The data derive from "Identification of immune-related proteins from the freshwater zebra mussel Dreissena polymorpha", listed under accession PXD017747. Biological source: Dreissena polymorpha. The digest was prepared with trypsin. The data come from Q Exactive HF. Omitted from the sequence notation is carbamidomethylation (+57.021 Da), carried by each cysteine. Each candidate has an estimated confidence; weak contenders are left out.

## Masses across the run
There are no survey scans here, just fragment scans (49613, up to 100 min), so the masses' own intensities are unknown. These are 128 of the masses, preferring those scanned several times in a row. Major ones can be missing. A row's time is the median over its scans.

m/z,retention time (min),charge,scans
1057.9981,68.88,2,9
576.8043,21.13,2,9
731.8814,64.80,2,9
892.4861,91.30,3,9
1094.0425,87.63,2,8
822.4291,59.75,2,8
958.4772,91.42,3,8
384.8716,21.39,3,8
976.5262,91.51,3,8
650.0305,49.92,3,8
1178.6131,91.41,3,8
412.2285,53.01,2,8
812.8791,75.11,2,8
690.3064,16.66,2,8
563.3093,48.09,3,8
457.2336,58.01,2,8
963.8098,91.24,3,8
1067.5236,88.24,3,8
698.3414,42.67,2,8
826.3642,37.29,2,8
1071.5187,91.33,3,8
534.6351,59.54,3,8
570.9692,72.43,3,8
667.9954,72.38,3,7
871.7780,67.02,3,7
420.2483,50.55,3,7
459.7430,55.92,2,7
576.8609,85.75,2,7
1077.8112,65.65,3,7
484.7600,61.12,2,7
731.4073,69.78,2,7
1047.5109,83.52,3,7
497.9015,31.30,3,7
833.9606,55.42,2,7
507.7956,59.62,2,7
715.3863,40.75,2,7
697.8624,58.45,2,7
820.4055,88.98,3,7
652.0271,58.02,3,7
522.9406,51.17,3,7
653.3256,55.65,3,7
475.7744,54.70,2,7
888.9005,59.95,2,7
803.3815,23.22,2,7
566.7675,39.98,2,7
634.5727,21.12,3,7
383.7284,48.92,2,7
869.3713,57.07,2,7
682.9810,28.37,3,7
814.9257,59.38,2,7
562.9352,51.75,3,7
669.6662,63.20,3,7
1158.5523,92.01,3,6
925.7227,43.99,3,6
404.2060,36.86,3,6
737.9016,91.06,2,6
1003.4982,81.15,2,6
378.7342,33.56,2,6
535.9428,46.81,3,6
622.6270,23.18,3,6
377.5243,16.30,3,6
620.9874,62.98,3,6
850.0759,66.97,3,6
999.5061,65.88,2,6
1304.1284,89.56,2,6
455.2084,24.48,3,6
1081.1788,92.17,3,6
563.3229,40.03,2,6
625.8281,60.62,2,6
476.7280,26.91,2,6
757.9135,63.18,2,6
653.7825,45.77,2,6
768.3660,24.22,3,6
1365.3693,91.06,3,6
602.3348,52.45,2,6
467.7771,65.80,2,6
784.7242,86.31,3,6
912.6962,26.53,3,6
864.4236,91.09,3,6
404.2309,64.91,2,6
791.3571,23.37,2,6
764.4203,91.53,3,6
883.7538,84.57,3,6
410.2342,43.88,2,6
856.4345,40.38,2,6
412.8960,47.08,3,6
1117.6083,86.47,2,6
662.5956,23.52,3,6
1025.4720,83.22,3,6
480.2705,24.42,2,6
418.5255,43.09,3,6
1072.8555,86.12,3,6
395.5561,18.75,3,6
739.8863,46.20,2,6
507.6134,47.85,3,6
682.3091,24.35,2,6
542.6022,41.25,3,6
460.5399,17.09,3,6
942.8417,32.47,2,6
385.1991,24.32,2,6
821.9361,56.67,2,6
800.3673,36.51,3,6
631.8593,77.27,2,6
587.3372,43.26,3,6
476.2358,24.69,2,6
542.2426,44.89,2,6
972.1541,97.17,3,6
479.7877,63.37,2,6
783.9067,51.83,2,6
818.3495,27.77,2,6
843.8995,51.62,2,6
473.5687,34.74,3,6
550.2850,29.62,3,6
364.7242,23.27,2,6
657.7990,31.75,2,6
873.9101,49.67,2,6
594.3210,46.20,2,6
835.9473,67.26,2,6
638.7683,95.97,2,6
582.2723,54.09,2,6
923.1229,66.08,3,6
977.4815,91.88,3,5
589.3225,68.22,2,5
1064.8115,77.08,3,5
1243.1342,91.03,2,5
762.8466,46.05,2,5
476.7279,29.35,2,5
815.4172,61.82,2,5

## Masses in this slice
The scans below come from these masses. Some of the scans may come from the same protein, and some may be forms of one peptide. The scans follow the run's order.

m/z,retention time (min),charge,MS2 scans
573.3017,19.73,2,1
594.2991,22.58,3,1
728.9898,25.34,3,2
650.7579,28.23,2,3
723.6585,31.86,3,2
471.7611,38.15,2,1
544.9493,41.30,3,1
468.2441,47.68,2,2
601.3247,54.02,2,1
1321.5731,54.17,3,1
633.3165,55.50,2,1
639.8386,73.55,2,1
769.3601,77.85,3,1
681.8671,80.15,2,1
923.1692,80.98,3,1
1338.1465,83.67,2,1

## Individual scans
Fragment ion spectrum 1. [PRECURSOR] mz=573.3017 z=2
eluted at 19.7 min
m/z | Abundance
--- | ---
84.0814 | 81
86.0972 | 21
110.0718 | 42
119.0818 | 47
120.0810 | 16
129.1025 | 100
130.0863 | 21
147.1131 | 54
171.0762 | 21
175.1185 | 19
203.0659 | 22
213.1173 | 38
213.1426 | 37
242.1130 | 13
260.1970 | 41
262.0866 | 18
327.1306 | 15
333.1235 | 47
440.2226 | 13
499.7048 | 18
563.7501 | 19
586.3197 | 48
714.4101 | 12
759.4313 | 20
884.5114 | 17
Peptide candidates:
1) TCAVKPNDLK: 95%
Source protein: VWFA domain-containing protein (DPMN_110612, A0A9D4KCQ4)
Fragment annotation:
mz,ion
84.0814,imm K-NH3
86.0972,imm L/I
129.1025,y1-H2O
130.0863,y1-NH3
147.1131,y1
260.1970,y2
262.0866,b2
327.1306,int PND
333.1235,b3
586.3197,y5
714.4101,y6
884.5114,y8

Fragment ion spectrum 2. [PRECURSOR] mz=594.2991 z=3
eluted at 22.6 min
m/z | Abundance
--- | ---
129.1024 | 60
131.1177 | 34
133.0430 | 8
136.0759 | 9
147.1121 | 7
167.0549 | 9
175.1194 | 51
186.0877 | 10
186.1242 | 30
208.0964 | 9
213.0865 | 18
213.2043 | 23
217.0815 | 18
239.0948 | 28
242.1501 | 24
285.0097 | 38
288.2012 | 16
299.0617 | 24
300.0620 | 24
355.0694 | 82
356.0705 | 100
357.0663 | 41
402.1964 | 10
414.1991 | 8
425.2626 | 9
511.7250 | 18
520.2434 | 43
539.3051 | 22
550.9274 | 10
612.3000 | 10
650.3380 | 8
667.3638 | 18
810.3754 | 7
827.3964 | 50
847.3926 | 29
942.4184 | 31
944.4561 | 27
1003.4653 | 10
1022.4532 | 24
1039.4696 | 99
Peptide candidates:
1) LQGKTDVPDCQNHIR: 99%
Source protein: Sema domain-containing protein (DPMN_115823, A0A9D4QSU3)
Fragment annotation:
mz,ion
133.0430,imm C(cam)
175.1194,y1
242.1501,b2
288.2012,y2
402.1964,int GKTD
414.1991,y6^2
425.2626,y3
511.7250,y8-NH3^2
520.2434,y8^2
539.3051,y4
650.3380,y5-NH3
667.3638,y5
810.3754,y6-NH3
827.3964,y6
942.4184,y7
1022.4532,y8-NH3
1039.4696,y8

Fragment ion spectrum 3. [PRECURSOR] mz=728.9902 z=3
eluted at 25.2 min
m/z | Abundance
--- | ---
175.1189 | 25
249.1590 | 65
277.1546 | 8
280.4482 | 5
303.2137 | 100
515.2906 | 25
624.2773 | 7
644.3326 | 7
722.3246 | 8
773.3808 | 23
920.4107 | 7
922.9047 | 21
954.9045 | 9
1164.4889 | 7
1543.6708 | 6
Peptide candidates:
1) YLCERPSEETM[+15.9949]EEPDKR: 99%
Source protein: SRCR domain-containing protein (DPMN_026700, A0A9D4LT44)
Fragment annotation:
mz,ion
175.1189,y1
249.1590,a2
277.1546,b2
303.2137,y2
515.2906,y4
624.2773,b10-H2O^2
644.3326,y5
722.3246,b5
773.3808,y6
920.4107,y7
922.9047,y15-CH4SO^2
954.9045,y15^2
1164.4889,b9

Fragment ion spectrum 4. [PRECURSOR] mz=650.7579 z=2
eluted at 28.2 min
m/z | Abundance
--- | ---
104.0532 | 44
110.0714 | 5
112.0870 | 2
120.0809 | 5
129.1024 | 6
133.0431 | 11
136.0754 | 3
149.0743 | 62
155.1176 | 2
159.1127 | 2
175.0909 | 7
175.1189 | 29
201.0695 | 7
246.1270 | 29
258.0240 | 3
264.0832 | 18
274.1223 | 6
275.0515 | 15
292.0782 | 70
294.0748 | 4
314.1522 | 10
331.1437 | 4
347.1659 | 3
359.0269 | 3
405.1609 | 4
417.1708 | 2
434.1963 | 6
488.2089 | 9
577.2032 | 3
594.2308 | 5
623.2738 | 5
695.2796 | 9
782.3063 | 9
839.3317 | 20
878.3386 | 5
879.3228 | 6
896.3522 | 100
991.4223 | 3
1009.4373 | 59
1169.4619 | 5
Peptide candidates: unknown

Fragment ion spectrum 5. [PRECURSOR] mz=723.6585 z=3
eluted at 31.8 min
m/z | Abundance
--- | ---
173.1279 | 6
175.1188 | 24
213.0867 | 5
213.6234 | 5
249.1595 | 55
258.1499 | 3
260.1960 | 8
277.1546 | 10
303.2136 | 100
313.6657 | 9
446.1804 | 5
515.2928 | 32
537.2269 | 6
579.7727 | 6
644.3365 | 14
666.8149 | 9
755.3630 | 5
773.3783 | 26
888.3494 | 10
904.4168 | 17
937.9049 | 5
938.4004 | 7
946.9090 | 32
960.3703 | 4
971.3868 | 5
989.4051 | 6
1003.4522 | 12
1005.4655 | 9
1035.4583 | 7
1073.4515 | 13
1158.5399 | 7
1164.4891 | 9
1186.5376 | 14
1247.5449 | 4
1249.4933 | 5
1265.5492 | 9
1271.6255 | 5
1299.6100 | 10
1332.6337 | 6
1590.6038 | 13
Against scan 3, the neutral mass is about 16.00 Da lighter. The peaks in common include that scan's b2, b9, y1, y2, y4, y5 and y6. Shifted by that mass, divided by the ion's charge: that scan's y7 to 904.4168, y15^2 to 946.9090.
Peptide candidates:
1) YLCERPSEETMEEPDKR: 99%
Source protein: SRCR domain-containing protein (DPMN_026700, A0A9D4LT44)
Fragment annotation:
mz,ion
175.1188,y1
213.0867,int PD
249.1595,a2
258.1499,y4^2
277.1546,b2
303.2136,y2
313.6657,y5-H2O^2
446.1804,int CER
515.2928,y4
644.3365,y5
755.3630,y6-H2O
773.3783,y6
904.4168,y7
937.9049,y15-H2O^2
938.4004,y15-NH3^2
946.9090,y15^2
989.4051,b16-NH3^2
1003.4522,y16^2
1005.4655,y8
1035.4583,b8
1164.4891,b9
1247.5449,b10-H2O
1265.5492,b10

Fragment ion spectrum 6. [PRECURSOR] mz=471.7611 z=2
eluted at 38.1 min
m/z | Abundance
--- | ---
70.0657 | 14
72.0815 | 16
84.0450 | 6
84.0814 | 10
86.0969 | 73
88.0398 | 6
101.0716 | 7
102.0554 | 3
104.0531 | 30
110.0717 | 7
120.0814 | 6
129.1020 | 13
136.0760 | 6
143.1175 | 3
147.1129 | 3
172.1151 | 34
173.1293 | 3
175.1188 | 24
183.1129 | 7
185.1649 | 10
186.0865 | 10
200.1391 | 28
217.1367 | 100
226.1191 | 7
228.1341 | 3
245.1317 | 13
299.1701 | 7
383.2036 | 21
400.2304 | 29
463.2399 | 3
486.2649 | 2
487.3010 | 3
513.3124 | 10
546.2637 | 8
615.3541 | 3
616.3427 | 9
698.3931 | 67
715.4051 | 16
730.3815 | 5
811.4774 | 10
Peptide candidates:
1) MIGQIPQR: 95%
Source protein: Uncharacterized protein (DPMN_064730, A0A9D4CCR3)
Fragment annotation:
mz,ion
70.0657,imm P
84.0450,imm Q-NH3
86.0969,imm L/I
101.0716,imm Q
104.0531,imm M
175.1188,y1
186.0865,int GQ
217.1367,a2
226.1191,int PQ
245.1317,b2
299.1701,int IGQ
383.2036,y3-NH3
400.2304,y3
513.3124,y4
698.3931,y6
811.4774,y7

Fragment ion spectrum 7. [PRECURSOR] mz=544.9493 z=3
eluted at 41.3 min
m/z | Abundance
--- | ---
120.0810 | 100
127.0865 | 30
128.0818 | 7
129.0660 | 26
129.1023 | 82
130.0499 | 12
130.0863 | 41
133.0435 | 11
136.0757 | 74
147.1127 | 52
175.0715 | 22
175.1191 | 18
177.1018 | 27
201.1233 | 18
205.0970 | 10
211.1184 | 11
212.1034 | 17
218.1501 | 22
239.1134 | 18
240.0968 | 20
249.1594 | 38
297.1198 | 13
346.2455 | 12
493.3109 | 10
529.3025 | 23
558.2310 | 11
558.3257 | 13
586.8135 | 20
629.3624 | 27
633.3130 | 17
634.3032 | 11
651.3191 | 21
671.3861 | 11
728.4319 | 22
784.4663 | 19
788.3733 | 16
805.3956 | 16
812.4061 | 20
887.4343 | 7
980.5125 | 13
Peptide candidates:
1) QQGFDSSVIRPEAAK: 90%
Source protein: VWFA domain-containing protein (DPMN_110612, A0A9D4KCQ4)
Fragment annotation:
mz,ion
120.0810,imm F
129.1023,y1-H2O
130.0863,y1-NH3
147.1127,y1
201.1233,y2-NH3
218.1501,y2
239.1134,b2-H2O
240.0968,b2-NH3
297.1198,b3-NH3
529.3025,y10^2
558.2310,b5-H2O
586.8135,y11^2
671.3861,y6
784.4663,y7

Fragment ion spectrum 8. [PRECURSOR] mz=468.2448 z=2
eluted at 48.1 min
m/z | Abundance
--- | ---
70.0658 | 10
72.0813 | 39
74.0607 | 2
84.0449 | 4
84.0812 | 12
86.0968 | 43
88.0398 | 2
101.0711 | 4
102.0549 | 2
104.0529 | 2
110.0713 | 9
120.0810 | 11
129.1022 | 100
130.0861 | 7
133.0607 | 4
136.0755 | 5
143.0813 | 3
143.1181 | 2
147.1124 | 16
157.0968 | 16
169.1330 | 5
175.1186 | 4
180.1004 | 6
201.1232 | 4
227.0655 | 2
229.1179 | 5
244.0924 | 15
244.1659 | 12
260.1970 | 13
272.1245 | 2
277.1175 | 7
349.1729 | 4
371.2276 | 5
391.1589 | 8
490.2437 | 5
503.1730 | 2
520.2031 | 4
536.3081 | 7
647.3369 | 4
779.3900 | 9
Peptide candidates:
1) GVDQFEIK: 99%
Source protein: VWFA domain-containing protein (DPMN_110612, A0A9D4KCQ4)
Fragment annotation:
mz,ion
72.0813,imm V
84.0449,imm E-H2O
84.0812,imm K-NH3
86.0968,imm L/I
88.0398,imm D
101.0711,imm Q
102.0549,imm E
120.0810,imm F
129.1022,a2
130.0861,y1-NH3
147.1124,y1
157.0968,b2
244.0924,int DQ
260.1970,y2
272.1245,b3
277.1175,int FE
371.2276,y3-H2O
391.1589,int DQF
520.2031,int DQFE
536.3081,y4
647.3369,y5-NH3
779.3900,y6

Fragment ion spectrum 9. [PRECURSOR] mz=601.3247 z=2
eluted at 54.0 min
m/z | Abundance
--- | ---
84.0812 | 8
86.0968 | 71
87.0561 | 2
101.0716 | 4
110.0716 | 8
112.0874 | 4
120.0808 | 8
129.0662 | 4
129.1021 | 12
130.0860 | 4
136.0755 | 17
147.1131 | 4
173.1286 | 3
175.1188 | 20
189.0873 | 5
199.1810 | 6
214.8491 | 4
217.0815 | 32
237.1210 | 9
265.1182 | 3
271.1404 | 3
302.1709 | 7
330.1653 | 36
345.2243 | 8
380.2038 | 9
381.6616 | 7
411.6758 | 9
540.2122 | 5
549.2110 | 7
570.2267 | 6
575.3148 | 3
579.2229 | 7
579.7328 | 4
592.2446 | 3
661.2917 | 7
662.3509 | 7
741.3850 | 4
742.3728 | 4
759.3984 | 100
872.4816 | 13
Peptide candidates:
1) TDIIPSTEGIR: 99%
Source protein: Uncharacterized protein (DPMN_064730, A0A9D4CCR3)
Fragment annotation:
mz,ion
86.0968,imm L/I
112.0874,imm R-NH3
175.1188,y1
189.0873,a2
217.0815,b2
302.1709,a3
330.1653,b3
345.2243,y3
380.2038,y7^2
575.3148,y5
662.3509,y6
741.3850,y7-H2O
742.3728,y7-NH3
759.3984,y7
872.4816,y8

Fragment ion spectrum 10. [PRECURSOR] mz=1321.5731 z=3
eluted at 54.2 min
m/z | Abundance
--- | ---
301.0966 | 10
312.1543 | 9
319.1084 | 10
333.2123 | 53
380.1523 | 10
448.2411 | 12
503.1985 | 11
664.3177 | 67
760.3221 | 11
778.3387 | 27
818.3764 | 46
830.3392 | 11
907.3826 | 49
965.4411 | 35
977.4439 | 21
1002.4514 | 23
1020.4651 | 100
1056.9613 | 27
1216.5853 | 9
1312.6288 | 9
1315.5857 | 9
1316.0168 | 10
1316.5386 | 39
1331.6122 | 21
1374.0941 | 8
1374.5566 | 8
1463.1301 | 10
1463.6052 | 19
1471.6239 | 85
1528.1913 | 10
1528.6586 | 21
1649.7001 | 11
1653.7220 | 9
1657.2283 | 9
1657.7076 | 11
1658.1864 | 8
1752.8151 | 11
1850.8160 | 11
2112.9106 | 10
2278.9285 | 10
Peptide candidates: none found

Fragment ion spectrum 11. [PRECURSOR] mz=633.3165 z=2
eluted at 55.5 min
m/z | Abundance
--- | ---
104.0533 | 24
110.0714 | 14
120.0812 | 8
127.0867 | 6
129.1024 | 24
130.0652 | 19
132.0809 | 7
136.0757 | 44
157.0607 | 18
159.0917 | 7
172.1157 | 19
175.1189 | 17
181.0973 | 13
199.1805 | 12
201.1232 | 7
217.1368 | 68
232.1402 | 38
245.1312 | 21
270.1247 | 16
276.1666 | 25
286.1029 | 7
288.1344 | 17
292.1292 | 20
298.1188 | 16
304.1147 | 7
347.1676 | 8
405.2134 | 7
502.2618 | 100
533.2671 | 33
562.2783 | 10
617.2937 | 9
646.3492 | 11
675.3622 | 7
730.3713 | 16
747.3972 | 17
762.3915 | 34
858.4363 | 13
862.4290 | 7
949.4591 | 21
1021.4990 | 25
Peptide candidates:
1) MIYQLDPETR: 99%
Source protein: Uncharacterized protein (DPMN_064730, A0A9D4CCR3)
Fragment annotation:
mz,ion
104.0533,imm M
136.0757,imm Y
175.1189,y1
217.1368,a2
245.1312,b2
276.1666,y2
292.1292,int YQ
405.2134,y3
502.2618,y4
617.2937,y5
730.3713,y6
858.4363,y7
1021.4990,y8
Apparently also in the isolation window: EWSDTISVDGR/2 at m/z 632.79, with y2 232.1402, y3 347.1676, y5 533.2671, y6 646.3492, y7 747.3972, y8 862.4290, y9 949.4591

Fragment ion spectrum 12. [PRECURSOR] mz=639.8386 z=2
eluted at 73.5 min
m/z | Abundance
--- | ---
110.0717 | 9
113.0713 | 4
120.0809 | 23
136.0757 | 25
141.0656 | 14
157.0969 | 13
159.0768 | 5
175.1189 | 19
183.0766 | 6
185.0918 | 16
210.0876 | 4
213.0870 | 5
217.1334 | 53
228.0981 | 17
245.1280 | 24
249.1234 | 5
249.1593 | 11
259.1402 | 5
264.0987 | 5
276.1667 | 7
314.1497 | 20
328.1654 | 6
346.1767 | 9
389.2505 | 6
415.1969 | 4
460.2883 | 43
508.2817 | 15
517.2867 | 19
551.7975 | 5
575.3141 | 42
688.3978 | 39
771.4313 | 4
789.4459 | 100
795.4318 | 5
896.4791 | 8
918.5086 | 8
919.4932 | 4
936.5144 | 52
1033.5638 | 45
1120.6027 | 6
Peptide candidates:
1) GTSPFTLDALTR: 99%
Source protein: Uncharacterized protein (DPMN_064730, A0A9D4CCR3)
Fragment annotation:
mz,ion
120.0809,imm F
141.0656,b2-H2O
157.0969,int SP-CO
159.0768,b2
175.1189,y1
185.0918,int SP
217.1334,int PF-CO
228.0981,b3-H2O
245.1280,int PF
249.1234,int FT
259.1402,y2-NH3
276.1667,y2
328.1654,int PFT-H2O
346.1767,int PFT
389.2505,y3
460.2883,y4
508.2817,y9-H2O^2
517.2867,y9^2
551.7975,y10-H2O^2
575.3141,y5
688.3978,y6
771.4313,y7-H2O
789.4459,y7
918.5086,y8-H2O
919.4932,y8-NH3
936.5144,y8
1033.5638,y9
1120.6027,y10

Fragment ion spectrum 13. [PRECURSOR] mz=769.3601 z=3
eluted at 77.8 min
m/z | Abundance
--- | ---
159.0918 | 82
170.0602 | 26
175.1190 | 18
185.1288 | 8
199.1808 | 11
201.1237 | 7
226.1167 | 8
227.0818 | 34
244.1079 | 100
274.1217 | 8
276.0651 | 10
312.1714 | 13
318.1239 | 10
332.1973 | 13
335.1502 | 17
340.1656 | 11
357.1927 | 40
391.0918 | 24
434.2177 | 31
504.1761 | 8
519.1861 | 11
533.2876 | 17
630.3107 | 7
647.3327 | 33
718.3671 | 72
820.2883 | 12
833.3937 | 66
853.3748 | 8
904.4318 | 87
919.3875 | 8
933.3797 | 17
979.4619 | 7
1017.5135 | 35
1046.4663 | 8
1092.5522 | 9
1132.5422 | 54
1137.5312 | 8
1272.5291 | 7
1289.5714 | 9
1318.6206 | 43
Peptide candidates:
1) WGIICDDKWDIADANVVCR: 99%
Source protein: SRCR domain-containing protein (DPMN_026700, A0A9D4LT44)
Fragment annotation:
mz,ion
159.0918,imm W
175.1190,y1
185.1288,int IA
244.1079,b2
274.1217,int IC
276.0651,int CD
318.1239,y2-NH3
335.1502,y2
357.1927,b3
391.0918,int CDD
434.2177,y3
504.1761,int ICDD
519.1861,int CDDK
533.2876,y4
630.3107,b5
647.3327,y5
718.3671,y6
833.3937,y7
904.4318,y8
1017.5135,y9
1132.5422,y10
1272.5291,b10-NH3
1289.5714,b10
1318.6206,y11

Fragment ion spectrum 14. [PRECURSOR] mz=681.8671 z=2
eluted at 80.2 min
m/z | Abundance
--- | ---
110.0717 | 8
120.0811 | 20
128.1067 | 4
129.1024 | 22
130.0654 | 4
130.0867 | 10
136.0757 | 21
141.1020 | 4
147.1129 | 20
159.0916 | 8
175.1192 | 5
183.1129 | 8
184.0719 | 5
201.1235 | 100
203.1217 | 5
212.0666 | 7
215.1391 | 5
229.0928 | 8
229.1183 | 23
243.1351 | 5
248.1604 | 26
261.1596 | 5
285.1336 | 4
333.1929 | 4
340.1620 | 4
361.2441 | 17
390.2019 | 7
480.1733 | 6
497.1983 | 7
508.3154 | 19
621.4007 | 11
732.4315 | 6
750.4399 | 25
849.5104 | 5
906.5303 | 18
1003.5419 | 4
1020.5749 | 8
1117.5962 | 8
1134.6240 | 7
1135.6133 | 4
Peptide candidates:
1) DLNNGVELFLTK: 99%
Source protein: VWFA domain-containing protein (DPMN_110612, A0A9D4KCQ4)
Fragment annotation:
mz,ion
120.0811,imm F
129.1024,y1-H2O
130.0867,y1-NH3
147.1129,y1
201.1235,a2
215.1391,int LT
229.0928,int NN
229.1183,b2
243.1351,int EL
248.1604,y2
261.1596,int LF
361.2441,y3
390.2019,int ELF
497.1983,b5-NH3
508.3154,y4
621.4007,y5
732.4315,y6-H2O
750.4399,y6
849.5104,y7
906.5303,y8
1003.5419,y9-NH3
1020.5749,y9
1117.5962,y10-NH3
1134.6240,y10

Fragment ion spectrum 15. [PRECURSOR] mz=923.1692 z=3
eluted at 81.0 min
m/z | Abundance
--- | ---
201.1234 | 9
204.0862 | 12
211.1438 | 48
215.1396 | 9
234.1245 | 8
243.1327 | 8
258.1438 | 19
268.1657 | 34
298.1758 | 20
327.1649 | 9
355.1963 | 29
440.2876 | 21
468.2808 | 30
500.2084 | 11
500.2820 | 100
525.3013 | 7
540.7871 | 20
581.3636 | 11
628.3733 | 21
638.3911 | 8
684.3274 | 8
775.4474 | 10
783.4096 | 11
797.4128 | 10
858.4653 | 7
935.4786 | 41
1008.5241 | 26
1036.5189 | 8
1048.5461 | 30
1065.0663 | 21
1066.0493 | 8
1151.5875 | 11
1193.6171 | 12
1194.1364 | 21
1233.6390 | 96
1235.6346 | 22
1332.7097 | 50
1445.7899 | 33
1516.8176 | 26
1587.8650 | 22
Peptide candidates:
1) GLPISGILGDQQAALVGQLCFKPGQAK as its M+1 isotope: 99%
Source protein: Probable glycerol kinase (DPMN_031723, A0A9D4RIA3)
Fragment annotation:
mz,ion
201.1234,y2-NH3
211.1438,int LP
258.1438,int ISG
268.1657,b3
298.1758,int PIS
355.1963,int PISG
440.2876,a5
468.2808,b5
500.2820,y5
525.3013,b6
581.3636,int PISGIL
628.3733,y6
638.3911,b7
775.4474,y7
858.4653,y16^2
935.4786,y8
1008.5241,y19^2
1048.5461,y9
1065.0663,y20^2
1193.6171,y23^2
1233.6390,y11
1332.7097,y12
1445.7899,y13
1516.8176,y14
1587.8650,y15

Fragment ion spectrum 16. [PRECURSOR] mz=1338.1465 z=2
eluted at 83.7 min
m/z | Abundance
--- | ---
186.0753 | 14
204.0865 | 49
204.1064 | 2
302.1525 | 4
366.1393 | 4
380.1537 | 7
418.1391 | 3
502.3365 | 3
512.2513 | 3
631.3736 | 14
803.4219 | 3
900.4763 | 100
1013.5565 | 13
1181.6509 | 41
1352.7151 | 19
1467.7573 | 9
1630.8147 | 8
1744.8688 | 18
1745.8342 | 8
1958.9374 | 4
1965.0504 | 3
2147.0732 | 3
Peptide candidates:
1) GMLLNGMDVNYDGNPALPGDELLTR: 99%
Source protein: Uncharacterized protein (DPMN_064730, A0A9D4CCR3)
Fragment annotation:
mz,ion
302.1525,b3
418.1391,int NGMD
502.3365,y4
512.2513,b5-NH3
631.3736,y5
803.4219,y7
900.4763,y8
1013.5565,y9
1181.6509,y11
1352.7151,y13
1467.7573,y14
1630.8147,y15
1744.8688,y16
1958.9374,y18

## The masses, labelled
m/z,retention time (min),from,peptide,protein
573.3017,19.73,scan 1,TCAVKPNDLK,VWFA domain-containing protein (A0A9D4KCQ4)
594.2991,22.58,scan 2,LQGKTDVPDCQNHIR,Sema domain-containing protein (A0A9D4QSU3)
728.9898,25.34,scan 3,YLCERPSEETM[+15.9949]EEPDKR,SRCR domain-containing protein (A0A9D4LT44)
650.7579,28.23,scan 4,unknown,-
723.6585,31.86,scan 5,YLCERPSEETMEEPDKR,SRCR domain-containing protein (A0A9D4LT44)
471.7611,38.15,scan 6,MIGQIPQR,Uncharacterized protein (A0A9D4CCR3)
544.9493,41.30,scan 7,QQGFDSSVIRPEAAK,VWFA domain-containing protein (A0A9D4KCQ4)
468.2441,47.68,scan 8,GVDQFEIK,VWFA domain-containing protein (A0A9D4KCQ4)
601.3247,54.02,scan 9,TDIIPSTEGIR,Uncharacterized protein (A0A9D4CCR3)
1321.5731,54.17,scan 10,unknown,-
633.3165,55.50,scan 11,MIYQLDPETR,Uncharacterized protein (A0A9D4CCR3)
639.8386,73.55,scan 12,GTSPFTLDALTR,Uncharacterized protein (A0A9D4CCR3)
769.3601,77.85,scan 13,WGIICDDKWDIADANVVCR,SRCR domain-containing protein (A0A9D4LT44)
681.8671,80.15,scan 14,DLNNGVELFLTK,VWFA domain-containing protein (A0A9D4KCQ4)
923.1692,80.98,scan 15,GLPISGILGDQQAALVGQLCFKPGQAK as its M+1 isotope,Probable glycerol kinase (A0A9D4RIA3)
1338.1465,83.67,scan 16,GMLLNGMDVNYDGNPALPGDELLTR,Uncharacterized protein (A0A9D4CCR3)

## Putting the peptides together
- Scans 1, 7, 8 and 14: 4 peptides of VWFA domain-containing protein (DPMN_110612, A0A9D4KCQ4). These scans cover residues 332-346, 384-391, 422-431 and 602-613 of its 633 residues.
- Scans 3, 5 and 13: 2 peptides of SRCR domain-containing protein (DPMN_026700, A0A9D4LT44). These scans cover residues 67-85 and 338-354 of its 371 residues.
- Scans 6, 9, 11, 12 and 16: 5 peptides of Uncharacterized protein (DPMN_064730, A0A9D4CCR3). These scans cover residues 44-54, 165-172, 194-218, 224-233 and 240-251 of its 392 residues.